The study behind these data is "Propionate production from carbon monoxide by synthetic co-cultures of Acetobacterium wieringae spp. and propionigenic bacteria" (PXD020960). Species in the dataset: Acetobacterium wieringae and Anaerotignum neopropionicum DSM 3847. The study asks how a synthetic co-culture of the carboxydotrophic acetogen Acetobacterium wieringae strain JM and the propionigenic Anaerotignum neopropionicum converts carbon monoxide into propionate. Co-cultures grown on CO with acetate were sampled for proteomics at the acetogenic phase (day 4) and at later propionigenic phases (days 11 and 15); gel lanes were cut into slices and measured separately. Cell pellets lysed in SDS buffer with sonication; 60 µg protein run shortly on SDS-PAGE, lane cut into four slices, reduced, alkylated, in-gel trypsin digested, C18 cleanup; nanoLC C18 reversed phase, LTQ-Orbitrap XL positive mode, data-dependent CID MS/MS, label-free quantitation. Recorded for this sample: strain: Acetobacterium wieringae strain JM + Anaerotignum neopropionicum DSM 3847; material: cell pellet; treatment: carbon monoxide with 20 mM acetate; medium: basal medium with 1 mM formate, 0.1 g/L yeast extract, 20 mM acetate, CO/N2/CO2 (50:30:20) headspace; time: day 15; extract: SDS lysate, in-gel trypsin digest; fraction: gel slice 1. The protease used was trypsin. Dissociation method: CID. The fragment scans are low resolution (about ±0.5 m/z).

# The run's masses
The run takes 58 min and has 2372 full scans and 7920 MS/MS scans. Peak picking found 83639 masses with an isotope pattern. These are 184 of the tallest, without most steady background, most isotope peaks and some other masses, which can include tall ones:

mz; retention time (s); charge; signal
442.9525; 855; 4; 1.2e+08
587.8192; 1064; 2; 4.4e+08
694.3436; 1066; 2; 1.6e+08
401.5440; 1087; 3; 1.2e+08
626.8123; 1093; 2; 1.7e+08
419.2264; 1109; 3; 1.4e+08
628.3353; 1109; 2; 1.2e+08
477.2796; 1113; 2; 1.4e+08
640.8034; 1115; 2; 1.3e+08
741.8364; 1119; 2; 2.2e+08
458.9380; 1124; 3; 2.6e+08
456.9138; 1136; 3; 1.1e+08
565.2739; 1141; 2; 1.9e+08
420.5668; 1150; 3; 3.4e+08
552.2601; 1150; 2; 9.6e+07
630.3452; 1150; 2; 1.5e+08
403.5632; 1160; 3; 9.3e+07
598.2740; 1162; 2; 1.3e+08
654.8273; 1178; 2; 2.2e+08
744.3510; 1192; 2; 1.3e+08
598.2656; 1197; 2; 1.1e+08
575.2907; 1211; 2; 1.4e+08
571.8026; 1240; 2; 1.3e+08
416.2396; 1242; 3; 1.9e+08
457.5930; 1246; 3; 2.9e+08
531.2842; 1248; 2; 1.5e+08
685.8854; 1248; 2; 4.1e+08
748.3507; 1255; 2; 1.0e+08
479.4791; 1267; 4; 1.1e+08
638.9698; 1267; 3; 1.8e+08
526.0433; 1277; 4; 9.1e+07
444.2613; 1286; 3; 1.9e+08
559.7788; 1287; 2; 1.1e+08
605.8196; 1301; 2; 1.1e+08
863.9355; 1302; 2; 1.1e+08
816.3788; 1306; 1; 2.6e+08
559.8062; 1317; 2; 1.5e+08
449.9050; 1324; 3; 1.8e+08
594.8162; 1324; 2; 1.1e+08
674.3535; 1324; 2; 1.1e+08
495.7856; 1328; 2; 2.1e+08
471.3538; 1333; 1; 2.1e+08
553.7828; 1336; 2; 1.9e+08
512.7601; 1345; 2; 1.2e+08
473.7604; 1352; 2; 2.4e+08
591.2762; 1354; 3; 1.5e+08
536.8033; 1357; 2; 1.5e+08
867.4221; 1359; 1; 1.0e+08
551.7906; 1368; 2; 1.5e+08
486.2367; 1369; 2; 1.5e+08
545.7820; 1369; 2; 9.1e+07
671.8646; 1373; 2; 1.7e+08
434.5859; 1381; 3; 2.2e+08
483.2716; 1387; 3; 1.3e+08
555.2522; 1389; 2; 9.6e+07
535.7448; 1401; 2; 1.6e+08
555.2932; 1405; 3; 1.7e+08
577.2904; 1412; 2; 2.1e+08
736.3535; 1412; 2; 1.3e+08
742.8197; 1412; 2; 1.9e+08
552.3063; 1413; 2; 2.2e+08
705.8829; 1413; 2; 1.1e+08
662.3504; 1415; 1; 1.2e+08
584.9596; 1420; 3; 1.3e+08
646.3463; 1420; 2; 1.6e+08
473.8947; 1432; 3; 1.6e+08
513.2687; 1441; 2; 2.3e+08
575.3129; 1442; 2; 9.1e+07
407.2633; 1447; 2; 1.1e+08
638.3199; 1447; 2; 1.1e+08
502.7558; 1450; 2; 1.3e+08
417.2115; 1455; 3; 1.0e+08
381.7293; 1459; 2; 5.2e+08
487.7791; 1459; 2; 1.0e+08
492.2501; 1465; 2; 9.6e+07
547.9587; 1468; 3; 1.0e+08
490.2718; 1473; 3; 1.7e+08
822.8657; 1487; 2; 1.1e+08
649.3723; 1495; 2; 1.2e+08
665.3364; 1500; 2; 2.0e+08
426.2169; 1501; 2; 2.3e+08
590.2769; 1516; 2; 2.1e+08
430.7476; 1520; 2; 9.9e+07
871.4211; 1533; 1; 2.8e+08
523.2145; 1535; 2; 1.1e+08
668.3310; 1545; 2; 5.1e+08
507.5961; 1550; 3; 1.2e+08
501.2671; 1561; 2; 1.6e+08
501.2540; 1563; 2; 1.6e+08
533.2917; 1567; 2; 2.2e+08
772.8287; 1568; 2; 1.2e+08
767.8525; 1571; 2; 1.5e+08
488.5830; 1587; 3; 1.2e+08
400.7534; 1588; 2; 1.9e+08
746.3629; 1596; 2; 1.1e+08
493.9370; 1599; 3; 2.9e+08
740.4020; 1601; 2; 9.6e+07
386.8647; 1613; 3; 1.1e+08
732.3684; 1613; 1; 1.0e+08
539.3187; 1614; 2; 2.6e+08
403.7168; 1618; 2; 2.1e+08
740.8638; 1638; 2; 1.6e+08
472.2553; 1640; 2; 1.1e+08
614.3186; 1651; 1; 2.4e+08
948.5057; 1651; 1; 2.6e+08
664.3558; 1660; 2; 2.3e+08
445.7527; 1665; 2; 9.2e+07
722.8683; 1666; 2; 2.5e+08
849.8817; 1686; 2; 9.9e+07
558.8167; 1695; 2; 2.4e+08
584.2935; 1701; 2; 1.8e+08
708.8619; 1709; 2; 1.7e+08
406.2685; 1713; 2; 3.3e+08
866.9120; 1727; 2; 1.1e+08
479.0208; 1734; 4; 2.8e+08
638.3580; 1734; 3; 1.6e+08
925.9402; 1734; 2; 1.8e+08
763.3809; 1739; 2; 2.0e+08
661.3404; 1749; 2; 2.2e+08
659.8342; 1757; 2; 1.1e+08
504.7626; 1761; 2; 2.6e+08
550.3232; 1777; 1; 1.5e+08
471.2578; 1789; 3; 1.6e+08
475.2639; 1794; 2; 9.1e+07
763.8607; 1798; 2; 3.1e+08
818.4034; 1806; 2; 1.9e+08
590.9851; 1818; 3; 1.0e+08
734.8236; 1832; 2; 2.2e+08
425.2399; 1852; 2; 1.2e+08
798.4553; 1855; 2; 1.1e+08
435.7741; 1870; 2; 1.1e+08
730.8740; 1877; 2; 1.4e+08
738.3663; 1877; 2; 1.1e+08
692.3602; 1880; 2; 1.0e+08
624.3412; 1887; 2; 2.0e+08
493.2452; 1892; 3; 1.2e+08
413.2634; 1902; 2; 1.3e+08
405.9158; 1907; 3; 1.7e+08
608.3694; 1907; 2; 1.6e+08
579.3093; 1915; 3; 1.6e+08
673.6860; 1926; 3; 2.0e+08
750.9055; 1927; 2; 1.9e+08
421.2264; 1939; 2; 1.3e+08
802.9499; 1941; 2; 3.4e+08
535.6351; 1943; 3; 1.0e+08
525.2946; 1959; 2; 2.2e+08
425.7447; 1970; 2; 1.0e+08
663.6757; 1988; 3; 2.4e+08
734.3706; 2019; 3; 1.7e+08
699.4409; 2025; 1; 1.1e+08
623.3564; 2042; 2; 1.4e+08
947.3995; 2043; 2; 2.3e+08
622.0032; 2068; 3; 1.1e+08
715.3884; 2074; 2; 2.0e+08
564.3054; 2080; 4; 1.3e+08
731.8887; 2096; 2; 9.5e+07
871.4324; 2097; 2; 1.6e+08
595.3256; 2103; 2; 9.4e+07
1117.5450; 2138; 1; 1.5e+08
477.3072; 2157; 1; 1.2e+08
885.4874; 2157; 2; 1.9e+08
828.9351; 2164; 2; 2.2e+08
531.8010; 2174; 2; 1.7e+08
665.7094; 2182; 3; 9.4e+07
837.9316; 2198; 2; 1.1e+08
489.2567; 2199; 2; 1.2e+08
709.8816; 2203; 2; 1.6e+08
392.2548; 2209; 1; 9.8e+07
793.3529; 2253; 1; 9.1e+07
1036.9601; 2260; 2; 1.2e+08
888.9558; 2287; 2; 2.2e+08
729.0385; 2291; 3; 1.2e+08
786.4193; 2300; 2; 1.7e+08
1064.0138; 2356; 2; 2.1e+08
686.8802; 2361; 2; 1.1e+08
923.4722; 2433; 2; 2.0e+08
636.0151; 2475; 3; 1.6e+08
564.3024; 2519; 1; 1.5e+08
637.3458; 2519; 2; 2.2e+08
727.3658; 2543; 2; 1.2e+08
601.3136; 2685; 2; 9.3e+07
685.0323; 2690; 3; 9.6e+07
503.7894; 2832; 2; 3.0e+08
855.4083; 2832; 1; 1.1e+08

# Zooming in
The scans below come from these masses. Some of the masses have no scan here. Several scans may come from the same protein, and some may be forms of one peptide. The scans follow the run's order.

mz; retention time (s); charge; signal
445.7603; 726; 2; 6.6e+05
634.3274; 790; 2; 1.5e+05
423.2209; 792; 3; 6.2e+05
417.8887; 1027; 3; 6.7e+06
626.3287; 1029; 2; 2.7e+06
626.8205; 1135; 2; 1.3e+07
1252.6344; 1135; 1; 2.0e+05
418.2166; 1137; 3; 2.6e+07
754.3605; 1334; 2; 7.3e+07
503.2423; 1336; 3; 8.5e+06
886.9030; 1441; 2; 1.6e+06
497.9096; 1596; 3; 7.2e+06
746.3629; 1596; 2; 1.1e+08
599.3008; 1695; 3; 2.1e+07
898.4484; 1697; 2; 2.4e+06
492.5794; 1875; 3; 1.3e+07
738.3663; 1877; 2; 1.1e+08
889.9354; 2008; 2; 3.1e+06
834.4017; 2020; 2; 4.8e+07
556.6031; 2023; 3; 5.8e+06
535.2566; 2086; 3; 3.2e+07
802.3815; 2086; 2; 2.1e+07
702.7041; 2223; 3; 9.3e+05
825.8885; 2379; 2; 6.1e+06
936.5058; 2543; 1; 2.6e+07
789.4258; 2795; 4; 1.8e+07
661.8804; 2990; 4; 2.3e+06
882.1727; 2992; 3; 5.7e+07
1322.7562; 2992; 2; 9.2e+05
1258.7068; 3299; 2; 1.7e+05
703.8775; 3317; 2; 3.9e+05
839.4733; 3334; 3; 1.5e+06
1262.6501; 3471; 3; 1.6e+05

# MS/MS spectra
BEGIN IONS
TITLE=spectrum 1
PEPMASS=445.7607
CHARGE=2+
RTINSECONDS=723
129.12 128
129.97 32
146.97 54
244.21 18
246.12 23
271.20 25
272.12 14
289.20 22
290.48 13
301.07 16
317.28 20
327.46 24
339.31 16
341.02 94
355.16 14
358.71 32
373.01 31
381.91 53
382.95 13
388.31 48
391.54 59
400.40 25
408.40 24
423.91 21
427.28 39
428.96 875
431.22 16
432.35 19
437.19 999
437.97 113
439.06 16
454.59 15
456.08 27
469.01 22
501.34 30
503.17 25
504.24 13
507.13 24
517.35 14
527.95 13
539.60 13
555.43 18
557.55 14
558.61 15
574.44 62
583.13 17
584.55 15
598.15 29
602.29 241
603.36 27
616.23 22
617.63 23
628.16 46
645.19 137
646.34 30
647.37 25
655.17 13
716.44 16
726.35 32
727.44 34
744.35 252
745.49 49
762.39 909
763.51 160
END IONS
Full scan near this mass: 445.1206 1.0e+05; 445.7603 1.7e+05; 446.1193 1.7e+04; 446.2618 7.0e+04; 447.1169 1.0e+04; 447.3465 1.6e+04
Ions assigned: 437.19 is prec-H2O^2; 762.39 is y7; 744.35 is b7; 602.29 is y6; 763.51 is y7 isotope; 645.19 is b6; 129.12 is y1-H2O; 574.44 is b5; 146.97 is y1; 388.31 is y4; 727.44 is b7-NH3; 726.35 is b7-H2O; 646.34 is b6 isotope; 501.34 is y5; 603.36 is y6 isotope; 503.17 is b4; 271.20 is b2-H2O; 246.12 is y2; 289.20 is b2; 317.28 is y3
Ranking:
1. KC(+57.02)TIAAVK (0.99)

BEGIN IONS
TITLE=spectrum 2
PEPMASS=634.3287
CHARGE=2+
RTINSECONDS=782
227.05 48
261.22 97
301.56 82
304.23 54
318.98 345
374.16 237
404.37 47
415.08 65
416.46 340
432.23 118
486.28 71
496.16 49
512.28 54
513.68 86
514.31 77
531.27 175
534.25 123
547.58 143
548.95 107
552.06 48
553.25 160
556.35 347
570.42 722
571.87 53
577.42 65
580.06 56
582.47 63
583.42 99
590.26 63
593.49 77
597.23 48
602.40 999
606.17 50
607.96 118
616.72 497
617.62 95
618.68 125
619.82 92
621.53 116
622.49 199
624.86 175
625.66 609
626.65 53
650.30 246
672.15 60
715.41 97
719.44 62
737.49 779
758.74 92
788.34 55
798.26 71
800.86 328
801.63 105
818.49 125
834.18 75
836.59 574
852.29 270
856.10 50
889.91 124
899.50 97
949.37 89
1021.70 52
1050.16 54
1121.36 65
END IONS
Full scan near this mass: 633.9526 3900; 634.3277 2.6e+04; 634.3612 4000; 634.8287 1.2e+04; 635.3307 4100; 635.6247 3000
Ions assigned: 737.49 is y7; 625.66 is prec-H2O^2; 836.59 is y8; 318.98 is b3 or y3; 416.46 is y4; 852.29 is b8; 650.30 is y6; 531.27 is b5; 553.25 is y5; 818.49 is y8-H2O; 432.23 is b4; 548.95 is y10^2; 715.41 is b7; 949.37 is b9 or y9; 514.31 is b5-NH3; 1121.36 is b11; 577.42 is y11^2; 415.08 is b4-NH3; 590.26 is a6; 719.44 is y7-H2O; 404.37 is a4
Ranking:
1. NGM(+15.99)IVSPHPTAK (0.99)

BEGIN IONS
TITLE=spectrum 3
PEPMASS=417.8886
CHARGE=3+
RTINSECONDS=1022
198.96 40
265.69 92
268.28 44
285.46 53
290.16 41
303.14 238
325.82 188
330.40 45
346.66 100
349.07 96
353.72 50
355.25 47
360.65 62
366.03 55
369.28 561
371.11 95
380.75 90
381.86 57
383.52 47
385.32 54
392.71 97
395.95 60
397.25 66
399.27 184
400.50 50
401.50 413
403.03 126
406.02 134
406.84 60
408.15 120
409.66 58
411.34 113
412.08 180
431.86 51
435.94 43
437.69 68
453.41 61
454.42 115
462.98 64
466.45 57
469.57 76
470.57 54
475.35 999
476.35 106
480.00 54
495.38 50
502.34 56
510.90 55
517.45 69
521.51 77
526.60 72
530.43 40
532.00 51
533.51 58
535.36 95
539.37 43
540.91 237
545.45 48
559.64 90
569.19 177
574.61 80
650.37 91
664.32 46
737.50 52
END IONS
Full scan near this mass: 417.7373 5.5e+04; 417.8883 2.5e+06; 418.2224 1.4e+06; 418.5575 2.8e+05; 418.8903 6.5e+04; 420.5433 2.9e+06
Compared with scan 2, the neutral mass is about 16.00 Da lighter. The peaks in common include that scan's y6 and y7. Shifted by that mass, divided by the ion's charge: scan 2's y10^2 to 540.91, y11^2 to 569.19.
Ions assigned: 475.35 is y9^2; 369.28 is y7^2; 303.14 is b3; 540.91 is y10^2; 325.82 is y6^2; 399.27 is y4-NH3 or b4-NH3; 412.08 is prec-H2O^3; 569.19 is y11^2; 535.36 is y5-H2O; 650.37 is y6; 737.50 is y7
Ranking:
1. NGMIVSPHPTAK (0.99)

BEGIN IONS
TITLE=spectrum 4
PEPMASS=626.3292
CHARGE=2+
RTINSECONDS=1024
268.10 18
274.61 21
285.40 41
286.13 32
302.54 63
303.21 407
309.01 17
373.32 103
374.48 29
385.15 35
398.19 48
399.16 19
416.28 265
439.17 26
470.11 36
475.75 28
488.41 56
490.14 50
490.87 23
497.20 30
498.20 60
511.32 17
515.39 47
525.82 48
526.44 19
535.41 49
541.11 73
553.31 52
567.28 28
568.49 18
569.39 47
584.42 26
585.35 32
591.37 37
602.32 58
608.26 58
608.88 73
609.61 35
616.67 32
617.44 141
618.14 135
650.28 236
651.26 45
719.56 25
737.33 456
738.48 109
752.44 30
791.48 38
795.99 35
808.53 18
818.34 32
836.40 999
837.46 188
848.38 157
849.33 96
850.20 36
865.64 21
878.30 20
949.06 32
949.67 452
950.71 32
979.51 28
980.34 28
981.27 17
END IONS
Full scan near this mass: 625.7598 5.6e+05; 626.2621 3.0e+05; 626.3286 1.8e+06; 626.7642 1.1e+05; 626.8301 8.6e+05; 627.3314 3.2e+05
The same neutral mass as scan 3, in a different charge state and at about the same time. Shared peaks include scan 3's b3, y6 and y7.
Ions assigned: 836.40 is y8 or b8; 737.33 is y7; 949.67 is y9; 303.21 is b3; 416.28 is y4 or b4; 650.28 is y6; 617.44 is prec-H2O^2; 618.14 is prec-NH3^2; 738.48 is y7 isotope; 498.20 is b5-NH3; 602.32 is b6; 553.31 is y5; 515.39 is b5; 651.26 is y6 isotope; 286.13 is b3-NH3; 585.35 is b6-NH3; 950.71 is y9 isotope; 497.20 is b5-H2O; 584.42 is b6-H2O
Ranking:
1. NGMIVSPHPTAK (0.99)

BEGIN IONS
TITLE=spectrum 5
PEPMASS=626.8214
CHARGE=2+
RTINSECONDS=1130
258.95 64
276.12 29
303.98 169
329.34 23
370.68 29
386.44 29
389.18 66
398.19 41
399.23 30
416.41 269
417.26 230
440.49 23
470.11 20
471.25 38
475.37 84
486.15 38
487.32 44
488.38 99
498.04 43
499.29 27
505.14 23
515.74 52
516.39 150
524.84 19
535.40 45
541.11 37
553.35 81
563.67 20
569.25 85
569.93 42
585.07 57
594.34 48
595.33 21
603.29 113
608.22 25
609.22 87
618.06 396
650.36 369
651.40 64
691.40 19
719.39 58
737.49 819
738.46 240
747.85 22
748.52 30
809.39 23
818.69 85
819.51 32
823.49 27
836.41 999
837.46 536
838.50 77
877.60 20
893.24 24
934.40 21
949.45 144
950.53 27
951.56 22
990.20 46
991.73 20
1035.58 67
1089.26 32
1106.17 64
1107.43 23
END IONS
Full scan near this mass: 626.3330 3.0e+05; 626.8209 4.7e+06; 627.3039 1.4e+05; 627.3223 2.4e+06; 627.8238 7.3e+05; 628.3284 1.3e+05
Against scan 3, this peptide measures about 0.98 Da heavier. Shared peaks include scan 3's y6, y7, y9^2 and y11^2.
Ions assigned: 836.41 is y8; 737.49 is y7; 618.06 is prec-H2O^2; 650.36 is y6; 416.41 is y4; 738.46 is y7 isotope; 303.98 is b3; 516.39 is b5; 949.45 is y9; 603.29 is b6; 488.38 is a5; 569.25 is y11^2; 475.37 is y9^2; 553.35 is y5; 1035.58 is b10; 389.18 is a4; 651.40 is y6 isotope; 719.39 is y7-H2O; 535.40 is y5-H2O; 398.19 is y4-H2O; 276.12 is a3; 950.53 is y9 isotope; 499.29 is b5-NH3; 934.40 is b9
Ranking:
1. N(+0.98)GMIVSPHPTAK (0.98)

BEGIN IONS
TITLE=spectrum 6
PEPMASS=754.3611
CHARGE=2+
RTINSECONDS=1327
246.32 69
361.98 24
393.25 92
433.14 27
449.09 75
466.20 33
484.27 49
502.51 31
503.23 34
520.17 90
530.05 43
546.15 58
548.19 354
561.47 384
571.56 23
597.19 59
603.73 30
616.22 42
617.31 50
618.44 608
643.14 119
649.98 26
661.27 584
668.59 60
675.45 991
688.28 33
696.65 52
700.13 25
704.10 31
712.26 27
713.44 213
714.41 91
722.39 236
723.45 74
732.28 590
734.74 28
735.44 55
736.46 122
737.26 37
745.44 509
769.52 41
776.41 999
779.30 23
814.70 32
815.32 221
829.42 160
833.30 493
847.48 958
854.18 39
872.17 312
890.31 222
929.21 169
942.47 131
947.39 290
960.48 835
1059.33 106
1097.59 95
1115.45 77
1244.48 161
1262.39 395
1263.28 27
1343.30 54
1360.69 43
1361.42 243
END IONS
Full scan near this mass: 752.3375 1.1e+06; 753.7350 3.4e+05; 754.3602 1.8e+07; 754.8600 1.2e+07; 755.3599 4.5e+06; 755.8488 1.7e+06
Ions assigned: 776.41 is y8; 675.45 is y7; 847.48 is y9; 960.48 is y10; 618.44 is y6; 732.28 is b7; 661.27 is b6; 745.44 is prec-H2O^2; 833.30 is b8; 1262.39 is b13; 561.47 is y5; 548.19 is b5; 947.39 is b10; 1361.42 is b14; 890.31 is b9; 815.32 is b8-H2O; 929.21 is b10-H2O; 1244.48 is b13-H2O; 829.42 is y9-H2O; 942.47 is y10-H2O; 643.14 is b6-H2O; 1059.33 is y11; 1097.59 is b12-H2O; 393.25 is y3; 520.17 is a5; 1115.45 is b12; 449.09 is b4; 246.32 is y2; 530.05 is b5-H2O; 603.73 is y12^2; 1263.28 is b13 isotope
Ranking:
1. DADM(+15.99)VLATGGPAM(+15.99)VK (0.99)

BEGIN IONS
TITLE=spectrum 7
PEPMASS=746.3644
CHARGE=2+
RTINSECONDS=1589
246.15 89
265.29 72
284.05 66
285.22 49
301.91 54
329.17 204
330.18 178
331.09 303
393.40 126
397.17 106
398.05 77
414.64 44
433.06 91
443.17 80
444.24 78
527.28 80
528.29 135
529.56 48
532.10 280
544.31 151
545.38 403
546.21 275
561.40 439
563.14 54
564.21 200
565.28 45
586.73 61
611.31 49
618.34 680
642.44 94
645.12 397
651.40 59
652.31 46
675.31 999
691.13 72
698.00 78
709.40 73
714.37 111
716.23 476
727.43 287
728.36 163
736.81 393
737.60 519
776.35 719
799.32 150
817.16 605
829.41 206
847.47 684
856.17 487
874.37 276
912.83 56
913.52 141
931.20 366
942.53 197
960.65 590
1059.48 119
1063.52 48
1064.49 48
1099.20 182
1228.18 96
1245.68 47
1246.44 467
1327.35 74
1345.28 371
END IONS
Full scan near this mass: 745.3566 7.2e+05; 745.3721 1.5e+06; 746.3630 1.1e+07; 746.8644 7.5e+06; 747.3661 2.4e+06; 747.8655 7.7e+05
Compared with scan 6, the neutral mass is about 15.99 Da lighter. Recurring here: that scan's y3, y5, y6, y7, y8, y9, y10 and y11. Moved by the same mass: scan 6's b4 to 433.06, b5 to 532.10, b6 to 645.12, b7 to 716.23, b8 to 817.16.
Ions assigned: 675.31 is y7; 776.35 is y8; 847.47 is y9; 618.34 is y6; 817.16 is b8; 960.65 is y10; 737.60 is prec-H2O^2; 716.23 is b7; 1246.44 is b13; 561.40 is y5; 645.12 is b6; 931.20 is b10; 532.10 is b5; 874.37 is b9; 829.41 is y9-H2O; 942.53 is y10-H2O; 1099.20 is b12; 544.31 is y5-NH3; 799.32 is b8-H2O; 913.52 is b10-H2O; 393.40 is y3; 1059.48 is y11; 433.06 is b4; 246.15 is y2; 1327.35 is b14-H2O; 284.05 is b3-H2O; 586.73 is y12-H2O^2; 301.91 is b3
Ranking:
1. DADMVLATGGPAM(+15.99)VK (0.99)

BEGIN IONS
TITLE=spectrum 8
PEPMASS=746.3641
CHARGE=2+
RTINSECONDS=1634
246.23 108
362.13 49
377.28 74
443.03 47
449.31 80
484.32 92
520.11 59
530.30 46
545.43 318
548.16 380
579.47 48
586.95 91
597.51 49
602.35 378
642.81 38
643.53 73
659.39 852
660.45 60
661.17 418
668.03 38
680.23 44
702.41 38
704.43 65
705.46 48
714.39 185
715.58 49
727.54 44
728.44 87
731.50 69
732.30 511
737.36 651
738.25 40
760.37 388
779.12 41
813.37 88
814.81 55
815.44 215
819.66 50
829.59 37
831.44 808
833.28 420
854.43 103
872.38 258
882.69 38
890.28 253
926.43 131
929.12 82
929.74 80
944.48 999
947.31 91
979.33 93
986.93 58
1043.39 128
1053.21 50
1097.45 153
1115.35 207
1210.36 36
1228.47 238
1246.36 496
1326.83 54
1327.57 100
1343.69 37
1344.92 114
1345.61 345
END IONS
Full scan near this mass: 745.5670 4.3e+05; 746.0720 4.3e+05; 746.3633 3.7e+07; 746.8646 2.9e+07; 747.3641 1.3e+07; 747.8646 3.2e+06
Compared with scan 6, this peptide measures about 15.99 Da lighter. Shared peaks include that scan's b5, b6, b7, b8, b9, b10, b12 and y2. Shifted by that mass: that scan's b13 to 1246.36, b14 to 1345.61, y3 to 377.28, y5 to 545.43, y6 to 602.35.
Ions assigned: 944.48 is y10; 659.39 is y7; 831.44 is y9; 737.36 is prec-H2O^2; 732.30 is b7; 1246.36 is b13; 833.28 is b8; 661.17 is b6; 760.37 is y8; 548.16 is b5; 602.35 is y6; 1345.61 is b14; 545.43 is y5; 872.38 is b9-H2O; 890.28 is b9; 1228.47 is b13-H2O; 815.44 is b8-H2O; 1115.35 is b12; 714.39 is b7-H2O; 1097.45 is b12-H2O; 926.43 is y10-H2O; 1043.39 is y11; 246.23 is y2; 1327.57 is b14-H2O; 947.31 is b10; 586.95 is y12-H2O^2; 813.37 is y9-H2O; 449.31 is b4; 377.28 is y3; 660.45 is y7 isotope; 520.11 is a5; 715.58 is b7-H2O isotope; 530.30 is b5-H2O
Ranking:
1. DADM(+15.99)VLATGGPAMVK (0.99)

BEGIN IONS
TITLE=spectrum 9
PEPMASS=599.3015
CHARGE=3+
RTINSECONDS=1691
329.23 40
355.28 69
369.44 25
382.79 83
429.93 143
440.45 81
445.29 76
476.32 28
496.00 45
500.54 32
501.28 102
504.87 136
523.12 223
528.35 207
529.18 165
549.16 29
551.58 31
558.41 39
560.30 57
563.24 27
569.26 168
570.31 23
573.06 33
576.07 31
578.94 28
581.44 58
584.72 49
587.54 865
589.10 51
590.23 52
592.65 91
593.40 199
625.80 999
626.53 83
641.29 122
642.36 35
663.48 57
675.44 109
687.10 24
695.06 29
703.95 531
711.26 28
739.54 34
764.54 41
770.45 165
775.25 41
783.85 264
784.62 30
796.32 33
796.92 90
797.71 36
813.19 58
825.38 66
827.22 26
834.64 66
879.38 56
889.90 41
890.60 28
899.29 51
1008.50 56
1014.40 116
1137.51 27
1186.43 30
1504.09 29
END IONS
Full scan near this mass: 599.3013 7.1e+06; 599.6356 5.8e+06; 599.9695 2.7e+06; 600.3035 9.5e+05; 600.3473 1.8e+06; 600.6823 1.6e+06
Ions assigned: 625.80 is y11^2; 703.95 is y13^2; 783.85 is y14^2; 523.12 is y14^3; 528.35 is b5-H2O; 593.40 is prec-H2O^3; 569.26 is y10^2; 770.45 is b7-H2O; 504.87 is y9^2; 641.29 is b6-H2O; 1014.40 is b9-H2O; 675.44 is y12^2; 382.79 is y7^2; 440.45 is y8^2; 445.29 is y4; 834.64 is y15^2; 663.48 is y6; 879.38 is y8; 1008.50 is y9; 764.54 is y7; 558.41 is b10-H2O^2; 1137.51 is y10
Ranking:
1. QTC(+57.02)GVLEEDTAFGIKK (0.99)

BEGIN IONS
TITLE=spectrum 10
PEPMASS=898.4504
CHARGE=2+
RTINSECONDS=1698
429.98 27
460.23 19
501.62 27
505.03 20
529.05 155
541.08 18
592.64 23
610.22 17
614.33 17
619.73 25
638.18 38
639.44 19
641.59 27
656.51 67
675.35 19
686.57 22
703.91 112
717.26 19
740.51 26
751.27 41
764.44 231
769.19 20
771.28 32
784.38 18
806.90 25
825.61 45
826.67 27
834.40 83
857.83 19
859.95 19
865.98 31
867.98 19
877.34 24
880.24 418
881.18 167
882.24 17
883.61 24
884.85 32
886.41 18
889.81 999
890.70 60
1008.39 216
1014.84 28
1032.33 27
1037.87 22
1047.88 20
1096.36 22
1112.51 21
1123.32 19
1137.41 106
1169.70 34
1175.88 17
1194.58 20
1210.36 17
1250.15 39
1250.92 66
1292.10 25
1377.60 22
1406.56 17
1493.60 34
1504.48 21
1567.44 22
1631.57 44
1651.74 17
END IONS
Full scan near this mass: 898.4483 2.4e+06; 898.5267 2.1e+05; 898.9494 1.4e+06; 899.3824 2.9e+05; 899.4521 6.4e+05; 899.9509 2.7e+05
Same neutral mass as scan 9, at another charge and at about the same time. Shared peaks include that scan's y7, y9, y10, y13^2 and y15^2.
Ions assigned: 889.81 is prec-H2O^2; 764.44 is y7; 1008.39 is y9; 529.05 is b5-NH3; 703.91 is y13^2; 1137.41 is y10; 834.40 is y15^2; 1631.57 is b15-H2O; 1493.60 is a14; 771.28 is b7-NH3; 429.98 is b4-NH3; 1032.33 is b9; 1504.48 is b14-NH3
Ranking:
1. QTC(+57.02)GVLEEDTAFGIKK (0.99)

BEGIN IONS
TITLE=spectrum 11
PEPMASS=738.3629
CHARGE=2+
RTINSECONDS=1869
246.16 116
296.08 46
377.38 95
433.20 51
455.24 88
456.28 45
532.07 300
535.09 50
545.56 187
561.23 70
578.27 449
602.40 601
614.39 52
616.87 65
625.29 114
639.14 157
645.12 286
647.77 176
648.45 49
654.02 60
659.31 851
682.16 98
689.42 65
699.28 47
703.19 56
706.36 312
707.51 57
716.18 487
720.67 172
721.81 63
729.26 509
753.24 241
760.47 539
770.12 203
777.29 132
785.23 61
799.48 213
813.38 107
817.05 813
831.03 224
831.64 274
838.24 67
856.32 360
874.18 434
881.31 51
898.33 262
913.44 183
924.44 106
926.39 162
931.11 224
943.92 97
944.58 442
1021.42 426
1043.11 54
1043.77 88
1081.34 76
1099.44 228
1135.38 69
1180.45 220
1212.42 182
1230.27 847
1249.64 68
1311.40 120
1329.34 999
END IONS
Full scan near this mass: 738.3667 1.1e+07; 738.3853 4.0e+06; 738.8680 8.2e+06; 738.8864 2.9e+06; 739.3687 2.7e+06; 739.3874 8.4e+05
Against scan 8, the neutral mass is about 16.00 Da lighter. Recurring here: scan 8's y2, y6, y7, y8 and y10. Moved by the same mass: that scan's b4 to 433.20, b5 to 532.07, b6 to 645.12, b7 to 716.18, b8 to 817.05.
Ions assigned: 1329.34 is b14; 659.31 is y7; 1230.27 is b13; 817.05 is b8; 602.40 is y6; 760.47 is y8; 729.26 is prec-H2O^2; 716.18 is b7; 944.58 is y10; 874.18 is b9; 856.32 is b9-H2O; 532.07 is b5; 645.12 is b6; 1099.44 is b12; 931.11 is b10; 1212.42 is b13-H2O; 926.39 is y10-H2O; 1311.40 is b14-H2O; 246.16 is y2; 813.38 is y9-H2O; 1081.34 is b12-H2O; 433.20 is b4
Ranking:
1. DADMVLATGGPAMVK (0.99)

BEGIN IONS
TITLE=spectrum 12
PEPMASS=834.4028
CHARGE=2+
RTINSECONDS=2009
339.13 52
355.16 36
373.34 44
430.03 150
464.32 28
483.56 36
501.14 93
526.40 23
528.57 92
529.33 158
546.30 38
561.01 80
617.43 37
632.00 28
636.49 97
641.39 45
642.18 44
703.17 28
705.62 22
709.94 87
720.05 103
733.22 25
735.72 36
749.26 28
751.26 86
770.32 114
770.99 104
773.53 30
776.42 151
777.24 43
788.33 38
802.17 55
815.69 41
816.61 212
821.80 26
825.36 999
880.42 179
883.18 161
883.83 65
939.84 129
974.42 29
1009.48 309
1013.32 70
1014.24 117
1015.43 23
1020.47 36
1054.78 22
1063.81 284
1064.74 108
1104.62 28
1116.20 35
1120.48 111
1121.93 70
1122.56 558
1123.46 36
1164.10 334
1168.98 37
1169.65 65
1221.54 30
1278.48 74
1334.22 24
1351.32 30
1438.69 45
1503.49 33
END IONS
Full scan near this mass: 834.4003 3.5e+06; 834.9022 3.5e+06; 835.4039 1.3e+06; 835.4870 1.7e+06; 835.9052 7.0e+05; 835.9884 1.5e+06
Relative to scan 9, the neutral mass is about 128.09 Da lighter. Moved by the same mass, divided by the ion's charge: scan 9's y7 to 636.49 (y6 here), y8 to 751.26 (y7 here), y9 to 880.42 (y8 here), y10 to 1009.48 (y9 here), y14^2 to 720.05 (y13^2 here).
Ions assigned: 825.36 is prec-H2O^2; 1122.56 is y10; 1009.48 is y9; 880.42 is y8; 529.33 is b5-NH3; 430.03 is b4-NH3; 1014.24 is b9-H2O; 770.32 is b7-H2O or y14^2; 720.05 is y13^2; 636.49 is y6; 751.26 is y7; 1438.69 is y13; 641.39 is b6-H2O; 788.33 is b7; 546.30 is b5; 1123.46 is y10 isotope; 1221.54 is y11; 464.32 is y4; 1104.62 is y10-H2O
Ranking:
1. QTC(+57.02)GVLEEDTAFGIK (0.99)

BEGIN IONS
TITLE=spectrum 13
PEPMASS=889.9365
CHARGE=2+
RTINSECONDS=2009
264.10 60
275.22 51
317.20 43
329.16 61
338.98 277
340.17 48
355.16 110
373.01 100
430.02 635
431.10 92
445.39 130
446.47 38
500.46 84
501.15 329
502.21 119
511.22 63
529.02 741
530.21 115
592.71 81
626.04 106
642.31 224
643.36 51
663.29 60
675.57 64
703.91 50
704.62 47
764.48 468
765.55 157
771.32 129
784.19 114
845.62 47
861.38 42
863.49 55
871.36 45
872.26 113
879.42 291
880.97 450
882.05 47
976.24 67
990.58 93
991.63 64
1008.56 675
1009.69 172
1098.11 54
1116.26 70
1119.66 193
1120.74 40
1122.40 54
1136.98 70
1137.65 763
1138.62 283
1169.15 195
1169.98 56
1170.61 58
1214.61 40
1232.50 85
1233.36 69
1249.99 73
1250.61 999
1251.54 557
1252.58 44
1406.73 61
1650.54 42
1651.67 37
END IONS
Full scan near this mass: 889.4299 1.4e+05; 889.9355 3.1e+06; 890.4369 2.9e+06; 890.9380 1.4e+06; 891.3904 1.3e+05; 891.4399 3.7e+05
Against scan 9, this peptide measures about 17.02 Da lighter. Recurring here: that scan's y7, y8, y9, y10, y11^2, y12^2, y13^2 and y14^2.
Ions assigned: 1250.61 is y11; 1137.65 is y10; 529.02 is b5; 1008.56 is y9; 430.02 is b4; 1251.54 is y11 isotope; 764.48 is y7; 880.97 is prec-H2O^2; 501.15 is a5; 879.42 is y8; 1138.62 is y10 isotope; 642.31 is b6; 1119.66 is y10-H2O; 1009.69 is y9 isotope; 765.55 is y7 isotope; 445.39 is y4; 771.32 is b7; 530.21 is b5 isotope; 784.19 is y14^2; 355.16 is b3-H2O; 626.04 is y11^2; 373.01 is b3; 990.58 is y9-H2O; 431.10 is b4 isotope; 1232.50 is y11-H2O; 1116.26 is b10; 1233.36 is y11-H2O isotope; 675.57 is y12^2; 511.22 is b5-H2O; 1406.73 is y13; 663.29 is y6; 1170.61 is b11-NH3; 643.36 is b6 isotope; 275.22 is y2; 703.91 is y13^2; 861.38 is y8-H2O; 1120.74 is y10-H2O isotope; 446.47 is y4 isotope
Ranking:
1. (-17.03)-QTC(+57.02)GVLEEDTAFGIKK (0.99)

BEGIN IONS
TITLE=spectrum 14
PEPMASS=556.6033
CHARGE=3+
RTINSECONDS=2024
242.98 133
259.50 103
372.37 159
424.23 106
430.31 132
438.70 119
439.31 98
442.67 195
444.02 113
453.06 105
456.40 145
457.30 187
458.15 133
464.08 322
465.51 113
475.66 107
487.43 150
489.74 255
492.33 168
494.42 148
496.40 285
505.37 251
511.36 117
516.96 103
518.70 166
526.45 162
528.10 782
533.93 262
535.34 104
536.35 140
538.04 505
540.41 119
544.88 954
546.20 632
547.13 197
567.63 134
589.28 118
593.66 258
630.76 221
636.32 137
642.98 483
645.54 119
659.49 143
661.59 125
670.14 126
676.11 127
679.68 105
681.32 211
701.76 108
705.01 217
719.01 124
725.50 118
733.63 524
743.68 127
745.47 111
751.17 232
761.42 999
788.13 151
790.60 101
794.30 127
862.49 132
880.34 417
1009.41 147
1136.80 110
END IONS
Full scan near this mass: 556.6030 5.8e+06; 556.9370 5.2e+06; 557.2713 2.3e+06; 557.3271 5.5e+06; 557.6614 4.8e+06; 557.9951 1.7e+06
The same neutral mass as scan 12, in a different charge state and at about the same time. Shared peaks include scan 12's b5, b7, y4, y6, y7, y8 and y9.
Ions assigned: 761.42 is b14^2; 528.10 is b5-H2O; 546.20 is b5; 880.34 is y8; 464.08 is y4; 505.37 is y9^2; 751.17 is y7; 705.01 is b13^2; 547.13 is b5 isotope; 788.13 is b7; 1009.41 is y9; 636.32 is y6; 676.11 is b12^2; 535.34 is y5
Ranking:
1. QTC(+57.02)GVLEEDTAFGIK (0.99)

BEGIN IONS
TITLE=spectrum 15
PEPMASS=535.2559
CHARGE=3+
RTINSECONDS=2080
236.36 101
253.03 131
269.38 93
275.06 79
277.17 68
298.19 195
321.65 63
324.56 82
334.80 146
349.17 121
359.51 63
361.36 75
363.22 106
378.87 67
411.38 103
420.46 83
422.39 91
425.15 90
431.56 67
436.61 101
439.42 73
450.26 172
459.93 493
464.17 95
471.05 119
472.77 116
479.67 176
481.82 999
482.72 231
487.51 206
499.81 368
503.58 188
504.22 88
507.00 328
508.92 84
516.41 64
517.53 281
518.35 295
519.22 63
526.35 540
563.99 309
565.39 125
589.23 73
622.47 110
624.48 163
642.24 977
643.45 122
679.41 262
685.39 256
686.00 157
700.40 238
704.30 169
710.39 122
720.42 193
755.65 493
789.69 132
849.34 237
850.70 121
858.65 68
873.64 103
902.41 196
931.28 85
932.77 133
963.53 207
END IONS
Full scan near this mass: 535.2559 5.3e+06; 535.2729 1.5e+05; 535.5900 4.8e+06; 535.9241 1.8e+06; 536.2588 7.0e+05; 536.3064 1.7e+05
Ions assigned: 481.82 is b8^2; 642.24 is y5; 459.93 is y7^2; 755.65 is y6; 849.34 is b7; 624.48 is y5-H2O; 425.15 is b7^2; 277.17 is y2-NH3
Ranking:
1. NHFASEYIYNAFK (0.85)

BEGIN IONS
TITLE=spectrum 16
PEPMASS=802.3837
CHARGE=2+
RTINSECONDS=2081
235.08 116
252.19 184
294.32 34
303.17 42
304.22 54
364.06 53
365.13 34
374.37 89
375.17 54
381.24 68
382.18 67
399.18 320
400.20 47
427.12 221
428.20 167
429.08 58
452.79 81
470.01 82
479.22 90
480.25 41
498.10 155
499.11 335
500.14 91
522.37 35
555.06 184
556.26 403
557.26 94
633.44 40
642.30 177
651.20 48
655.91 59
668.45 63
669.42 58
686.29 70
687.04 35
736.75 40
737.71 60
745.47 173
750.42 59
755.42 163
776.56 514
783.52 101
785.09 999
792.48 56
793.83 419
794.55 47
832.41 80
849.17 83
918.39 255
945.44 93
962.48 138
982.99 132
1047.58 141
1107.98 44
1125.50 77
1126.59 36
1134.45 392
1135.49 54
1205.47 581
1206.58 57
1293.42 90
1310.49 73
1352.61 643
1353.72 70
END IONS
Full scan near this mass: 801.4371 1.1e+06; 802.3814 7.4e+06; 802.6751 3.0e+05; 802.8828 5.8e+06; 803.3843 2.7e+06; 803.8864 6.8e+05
Ions assigned: 1352.61 is y11; 1205.47 is y10; 793.83 is prec-H2O^2; 1134.45 is y9; 399.18 is b3; 918.39 is y7; 252.19 is b2; 642.30 is y5; 745.47 is y12^2; 755.42 is y6; 1047.58 is y8; 962.48 is b8; 235.08 is b2-NH3; 557.26 is b5; 945.44 is b8-NH3; 479.22 is y4; 832.41 is b7-NH3; 1125.50 is b9; 1310.49 is b11; 686.29 is b6; 1353.72 is y11 isotope; 381.24 is b3-H2O; 1206.58 is y10 isotope; 1135.49 is y9 isotope; 400.20 is b3 isotope; 1126.59 is b9 isotope; 294.32 is y2
Ranking:
1. NHFASEYIYNAFK (0.99)

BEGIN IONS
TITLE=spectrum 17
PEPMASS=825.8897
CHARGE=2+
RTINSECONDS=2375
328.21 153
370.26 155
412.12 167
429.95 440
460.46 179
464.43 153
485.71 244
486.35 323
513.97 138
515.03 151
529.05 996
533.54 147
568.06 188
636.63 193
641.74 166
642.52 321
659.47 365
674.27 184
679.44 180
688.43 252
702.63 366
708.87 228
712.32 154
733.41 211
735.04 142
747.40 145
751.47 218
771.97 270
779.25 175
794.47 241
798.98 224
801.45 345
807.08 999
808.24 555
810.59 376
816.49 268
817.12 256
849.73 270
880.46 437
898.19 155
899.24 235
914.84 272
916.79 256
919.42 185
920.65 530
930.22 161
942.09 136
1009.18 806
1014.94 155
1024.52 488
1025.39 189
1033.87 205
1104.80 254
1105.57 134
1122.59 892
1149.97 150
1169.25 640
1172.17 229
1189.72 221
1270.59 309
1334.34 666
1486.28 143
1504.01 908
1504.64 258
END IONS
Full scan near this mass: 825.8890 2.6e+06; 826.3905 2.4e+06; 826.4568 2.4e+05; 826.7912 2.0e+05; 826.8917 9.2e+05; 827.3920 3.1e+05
Relative to scan 14, this peptide measures about 17.02 Da lighter. Shared peaks include scan 14's y4, y7, y8 and y9. Shifted by that mass: that scan's b5 to 529.05.
Ions assigned: 529.05 is b5; 1122.59 is y10; 1009.18 is y9; 1334.34 is b12; 429.95 is b4; 880.46 is y8; 1504.64 is b14; 817.12 is prec-H2O^2; 751.47 is y7; 412.12 is b4-H2O; 464.43 is y4
Ranking:
1. (-17.03)-QTC(+57.02)GVLEEDTAFGIK (0.99)

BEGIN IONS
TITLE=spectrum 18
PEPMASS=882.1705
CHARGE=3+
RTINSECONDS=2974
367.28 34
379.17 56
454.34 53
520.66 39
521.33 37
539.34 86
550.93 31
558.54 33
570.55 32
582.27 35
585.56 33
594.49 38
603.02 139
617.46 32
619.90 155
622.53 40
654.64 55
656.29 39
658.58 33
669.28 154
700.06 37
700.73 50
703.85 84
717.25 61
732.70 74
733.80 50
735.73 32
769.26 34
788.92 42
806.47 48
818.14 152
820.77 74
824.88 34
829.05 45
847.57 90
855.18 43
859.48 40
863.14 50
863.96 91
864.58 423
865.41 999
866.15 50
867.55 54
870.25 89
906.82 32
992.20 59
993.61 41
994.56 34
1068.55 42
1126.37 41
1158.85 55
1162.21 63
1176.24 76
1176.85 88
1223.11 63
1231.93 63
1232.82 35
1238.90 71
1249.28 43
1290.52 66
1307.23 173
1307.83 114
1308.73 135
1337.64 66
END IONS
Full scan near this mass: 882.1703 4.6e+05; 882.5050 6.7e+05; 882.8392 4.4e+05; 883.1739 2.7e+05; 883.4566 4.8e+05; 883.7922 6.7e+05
Ions assigned: 619.90 is b12^2; 669.28 is b13^2; 1307.83 is y12; 703.85 is y13^2; 1176.24 is b23^2; 1238.90 is b12; 788.92 is y15^2; 1068.55 is b10
Ranking:
1. KIFEPIGVIAAVVPTTNPTSTTIFK (0.90)

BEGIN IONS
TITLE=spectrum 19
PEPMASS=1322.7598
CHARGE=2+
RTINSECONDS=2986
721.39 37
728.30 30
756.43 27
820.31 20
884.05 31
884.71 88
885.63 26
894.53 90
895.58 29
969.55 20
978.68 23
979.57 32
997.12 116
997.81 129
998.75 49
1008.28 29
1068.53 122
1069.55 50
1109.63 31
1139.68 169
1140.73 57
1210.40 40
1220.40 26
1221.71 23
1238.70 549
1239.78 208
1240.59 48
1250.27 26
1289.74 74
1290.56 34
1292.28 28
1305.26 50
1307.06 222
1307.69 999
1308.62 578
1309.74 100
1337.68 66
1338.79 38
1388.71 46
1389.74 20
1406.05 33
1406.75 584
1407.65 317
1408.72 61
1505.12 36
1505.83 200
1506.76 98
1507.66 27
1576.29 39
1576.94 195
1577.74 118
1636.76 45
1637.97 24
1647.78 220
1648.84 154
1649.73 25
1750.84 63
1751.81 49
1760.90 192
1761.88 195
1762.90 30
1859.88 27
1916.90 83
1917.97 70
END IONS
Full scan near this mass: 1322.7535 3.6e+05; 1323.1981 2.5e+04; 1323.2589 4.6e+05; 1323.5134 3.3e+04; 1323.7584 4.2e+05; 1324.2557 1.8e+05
Same neutral mass as scan 18, in a different charge state and at about the same time. Shared peaks include scan 18's b10, b12 and y12.
Ions assigned: 1307.69 is y12; 1406.75 is y13; 1308.62 is y12 isotope; 1238.70 is b12; 1407.65 is y13 isotope; 1647.78 is y16; 1239.78 is b12 isotope; 1505.83 is y14; 1576.94 is y15; 1761.88 is y17 isotope; 1760.90 is y17; 1139.68 is b11; 1648.84 is y16 isotope; 997.81 is b9; 1068.53 is b10; 1577.74 is y15 isotope; 1506.76 is y14 isotope; 894.53 is y8; 884.71 is b8; 1916.90 is y19; 1289.74 is y12-H2O; 1917.97 is y19 isotope; 1337.68 is b13; 1750.84 is b17; 1140.73 is b11 isotope; 1069.55 is b10 isotope; 998.75 is b9 isotope; 1751.81 is b17 isotope; 1388.71 is y13-H2O; 1338.79 is b13 isotope; 979.57 is b9-H2O; 1109.63 is y10; 728.30 is b6; 895.58 is y8 isotope; 885.63 is b8 isotope; 1221.71 is b12-NH3; 969.55 is a9
Ranking:
1. KIFEPIGVIAAVVPTTNPTSTTIFK (0.99)

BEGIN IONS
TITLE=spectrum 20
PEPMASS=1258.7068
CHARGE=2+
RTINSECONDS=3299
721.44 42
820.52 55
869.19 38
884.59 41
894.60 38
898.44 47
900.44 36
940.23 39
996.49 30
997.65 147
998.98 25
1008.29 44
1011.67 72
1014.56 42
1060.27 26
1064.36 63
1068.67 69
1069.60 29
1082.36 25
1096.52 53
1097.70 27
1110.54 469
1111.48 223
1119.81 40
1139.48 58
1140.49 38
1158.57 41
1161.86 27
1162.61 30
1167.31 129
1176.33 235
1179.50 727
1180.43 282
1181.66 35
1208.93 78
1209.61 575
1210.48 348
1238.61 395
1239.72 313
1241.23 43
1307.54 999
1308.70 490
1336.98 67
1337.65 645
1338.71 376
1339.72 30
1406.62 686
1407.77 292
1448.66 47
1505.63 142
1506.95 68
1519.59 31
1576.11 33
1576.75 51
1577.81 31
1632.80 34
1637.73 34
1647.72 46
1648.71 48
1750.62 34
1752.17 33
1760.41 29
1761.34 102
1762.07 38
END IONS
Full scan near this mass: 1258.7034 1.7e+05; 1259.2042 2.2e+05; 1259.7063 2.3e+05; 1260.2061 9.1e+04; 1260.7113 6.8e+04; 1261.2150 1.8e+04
Against scan 19, this peptide measures about 128.11 Da lighter. Shared peaks include scan 19's y12, y13, y14, y15 and y16. Moved by the same mass: scan 19's b12 to 1110.54 (b11 here), b13 to 1209.61 (b12 here).
Ions assigned: 1307.54 is y12; 1406.62 is y13; 1209.61 is b12; 1308.70 is y12 isotope; 1110.54 is b11; 1407.77 is b14; 1111.48 is b11 isotope; 1505.63 is y14; 1576.75 is y15; 1648.71 is y16 isotope; 1647.72 is y16; 1008.29 is y9; 1577.81 is y15 isotope
Ranking:
1. IFEPIGVIAAVVPTTNPTSTTIFK (0.90)

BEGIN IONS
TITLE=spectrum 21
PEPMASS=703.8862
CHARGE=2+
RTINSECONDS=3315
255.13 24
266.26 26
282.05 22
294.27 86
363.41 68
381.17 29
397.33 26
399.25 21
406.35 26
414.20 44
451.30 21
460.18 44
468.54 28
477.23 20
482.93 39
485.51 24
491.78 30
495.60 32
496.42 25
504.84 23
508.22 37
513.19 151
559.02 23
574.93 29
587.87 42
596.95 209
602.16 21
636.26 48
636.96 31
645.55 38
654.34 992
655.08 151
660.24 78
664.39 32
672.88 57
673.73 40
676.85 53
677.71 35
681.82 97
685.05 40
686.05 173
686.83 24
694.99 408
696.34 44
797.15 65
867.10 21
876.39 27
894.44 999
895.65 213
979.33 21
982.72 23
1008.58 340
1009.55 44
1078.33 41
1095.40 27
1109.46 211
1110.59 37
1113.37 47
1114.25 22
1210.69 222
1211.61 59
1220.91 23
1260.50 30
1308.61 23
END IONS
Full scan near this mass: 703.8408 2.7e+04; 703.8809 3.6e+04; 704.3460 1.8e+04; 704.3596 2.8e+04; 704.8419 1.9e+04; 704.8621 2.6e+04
Against scan 19, the neutral mass is about 1237.75 Da lighter. Shared peaks include that scan's y8 and y10. Moved by the same mass: that scan's b17 to 513.19 (b5 here).
Ions assigned: 894.44 is y8; 654.34 is y12^2; 694.99 is prec-H2O^2; 1008.58 is y9; 1210.69 is y11; 1109.46 is y10; 596.95 is y11-H2O^2; 513.19 is b5; 294.27 is y2; 1211.61 is y11 isotope; 1009.55 is y9 isotope; 696.34 is y6; 508.22 is y4; 1110.59 is y10 isotope; 1260.50 is b12; 381.17 is b4-H2O; 876.39 is y8-H2O; 1095.40 is b11-H2O; 504.84 is y9^2
Ranking:
1. VPTTNPTSTTIFK (0.90)

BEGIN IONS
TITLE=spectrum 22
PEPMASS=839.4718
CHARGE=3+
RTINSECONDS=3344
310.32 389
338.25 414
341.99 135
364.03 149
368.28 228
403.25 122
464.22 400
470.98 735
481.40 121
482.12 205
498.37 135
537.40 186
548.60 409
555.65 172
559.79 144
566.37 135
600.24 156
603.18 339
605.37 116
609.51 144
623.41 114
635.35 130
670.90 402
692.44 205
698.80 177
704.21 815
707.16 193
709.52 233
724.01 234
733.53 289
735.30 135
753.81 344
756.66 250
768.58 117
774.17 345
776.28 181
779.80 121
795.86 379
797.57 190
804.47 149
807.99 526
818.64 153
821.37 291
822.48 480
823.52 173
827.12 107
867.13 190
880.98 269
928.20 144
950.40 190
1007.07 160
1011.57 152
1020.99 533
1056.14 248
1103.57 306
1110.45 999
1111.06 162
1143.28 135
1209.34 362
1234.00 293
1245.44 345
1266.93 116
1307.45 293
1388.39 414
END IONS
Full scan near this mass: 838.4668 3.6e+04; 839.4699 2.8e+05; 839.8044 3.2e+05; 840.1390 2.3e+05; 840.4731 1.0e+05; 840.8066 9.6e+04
Against scan 18, this peptide measures about 128.10 Da lighter. Shared peaks include that scan's y12. Moved by the same mass, divided by the ion's charge: that scan's b12 to 1110.45 (b11 here), b13^2 to 605.37 (b12^2 here).
Ions assigned: 1110.45 is b11; 704.21 is b14^2 or y13^2; 753.81 is y14^2; 1307.45 is y12; 880.98 is y17^2; 600.24 is b5; 1011.57 is b10; 605.37 is b12^2
Ranking:
1. IFEPIGVIAAVVPTTNPTSTTIFK (0.90)

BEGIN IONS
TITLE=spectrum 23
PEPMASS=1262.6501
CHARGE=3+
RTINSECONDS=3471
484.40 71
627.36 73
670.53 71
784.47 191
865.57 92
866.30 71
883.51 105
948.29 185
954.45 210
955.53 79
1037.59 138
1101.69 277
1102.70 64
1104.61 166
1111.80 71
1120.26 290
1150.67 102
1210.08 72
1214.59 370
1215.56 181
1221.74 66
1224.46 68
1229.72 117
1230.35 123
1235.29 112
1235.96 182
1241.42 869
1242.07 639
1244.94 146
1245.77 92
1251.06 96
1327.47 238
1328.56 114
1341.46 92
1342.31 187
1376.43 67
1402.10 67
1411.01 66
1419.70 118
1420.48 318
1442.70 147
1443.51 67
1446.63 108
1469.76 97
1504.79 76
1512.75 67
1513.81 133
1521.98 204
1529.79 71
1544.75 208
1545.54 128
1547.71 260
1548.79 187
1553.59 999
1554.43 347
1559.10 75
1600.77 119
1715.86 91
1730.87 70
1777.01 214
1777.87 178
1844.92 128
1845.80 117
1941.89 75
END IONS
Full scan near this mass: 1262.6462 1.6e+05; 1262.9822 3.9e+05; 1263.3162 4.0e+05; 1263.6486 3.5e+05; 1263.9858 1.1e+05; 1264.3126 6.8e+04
Ions assigned: 1553.59 is y31^2; 1214.59 is y11; 1120.26 is y21^2; 1101.69 is y10; 1547.71 is b17; 1327.47 is y12; 1777.01 is b36^2; 954.45 is y9; 1544.75 is y31-NH3^2 or y31-H2O^2; 784.47 is y7; 1548.79 is b17 isotope; 948.29 is b10; 1215.56 is y11 isotope; 1104.61 is b12; 1442.70 is y13; 1513.81 is y14; 1844.92 is y17; 1230.35 is b26^2; 1600.77 is y15; 1419.70 is y28^2; 1845.80 is y17 isotope; 1328.56 is y12 isotope; 1446.63 is b16; 883.51 is y8; 1341.46 is y26^2; 865.57 is y16^2 or y8-H2O; 1715.86 is b19; 955.53 is y9 isotope; 1504.79 is y30^2; 1941.89 is b21; 1559.10 is b32^2; 1210.08 is y36^3; 484.40 is y4; 670.53 is y6; 866.30 is y8-NH3; 1529.79 is b17-H2O; 1443.51 is y13 isotope; 1102.70 is y10 isotope
Ranking:
1. SAYSSGKPAVGVGNGNTPALIDESADILM(+15.99)AVNSVIHSK (0.90)

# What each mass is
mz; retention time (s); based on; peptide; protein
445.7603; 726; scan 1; KC(+57.02)TIAAVK; adhE
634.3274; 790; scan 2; NGM(+15.99)IVSPHPTAK; adhE
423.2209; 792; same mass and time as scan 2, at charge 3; NGM(+15.99)IVSPHPTAK; adhE
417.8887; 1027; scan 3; NGMIVSPHPTAK; adhE
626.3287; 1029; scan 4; NGMIVSPHPTAK; adhE
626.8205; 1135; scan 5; N(+0.98)GMIVSPHPTAK; adhE
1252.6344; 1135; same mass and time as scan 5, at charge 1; N(+0.98)GMIVSPHPTAK; adhE
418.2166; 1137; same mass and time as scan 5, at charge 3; N(+0.98)GMIVSPHPTAK; adhE
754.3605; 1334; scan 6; DADM(+15.99)VLATGGPAM(+15.99)VK; adhE
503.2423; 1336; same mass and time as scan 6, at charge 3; DADM(+15.99)VLATGGPAM(+15.99)VK; adhE
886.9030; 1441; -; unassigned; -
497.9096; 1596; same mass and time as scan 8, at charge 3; DADM(+15.99)VLATGGPAMVK; adhE
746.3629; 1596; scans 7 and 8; DADM(+15.99)VLATGGPAMVK; adhE
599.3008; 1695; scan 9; QTC(+57.02)GVLEEDTAFGIKK; adhE
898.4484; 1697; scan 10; QTC(+57.02)GVLEEDTAFGIKK; adhE
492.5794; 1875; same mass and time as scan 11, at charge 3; DADMVLATGGPAMVK; adhE
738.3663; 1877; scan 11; DADMVLATGGPAMVK; adhE
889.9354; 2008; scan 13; (-17.03)-QTC(+57.02)GVLEEDTAFGIKK; adhE
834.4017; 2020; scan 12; QTC(+57.02)GVLEEDTAFGIK; adhE
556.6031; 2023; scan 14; QTC(+57.02)GVLEEDTAFGIK; adhE
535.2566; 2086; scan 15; NHFASEYIYNAFK; adhE
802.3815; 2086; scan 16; NHFASEYIYNAFK; adhE
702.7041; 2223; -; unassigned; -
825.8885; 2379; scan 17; (-17.03)-QTC(+57.02)GVLEEDTAFGIK; adhE
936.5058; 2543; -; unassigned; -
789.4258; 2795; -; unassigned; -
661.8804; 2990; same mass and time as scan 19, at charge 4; KIFEPIGVIAAVVPTTNPTSTTIFK; adhE
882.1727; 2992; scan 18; KIFEPIGVIAAVVPTTNPTSTTIFK; adhE
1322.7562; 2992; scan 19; KIFEPIGVIAAVVPTTNPTSTTIFK; adhE
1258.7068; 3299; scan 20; IFEPIGVIAAVVPTTNPTSTTIFK; adhE
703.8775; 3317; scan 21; VPTTNPTSTTIFK; adhE
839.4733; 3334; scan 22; IFEPIGVIAAVVPTTNPTSTTIFK; adhE
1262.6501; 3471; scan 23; SAYSSGKPAVGVGNGNTPALIDESADILM(+15.99)AVNSVIHSK; adhE

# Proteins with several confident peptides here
- Scans 1, 2, 3, 4, 5, 6, 7, 8, 9, 10, 11, 12, 13, 14, 15, 16, 17, 18, 19, 20, 21, 22 and 23: 10 peptides of Aldehyde-alcohol dehydrogenase (adhE, A0A136WFY6, Anaerotignum neopropionicum). These scans cover residues 85-97, 100-139, 148-167 and 200-252 of its 880 residues.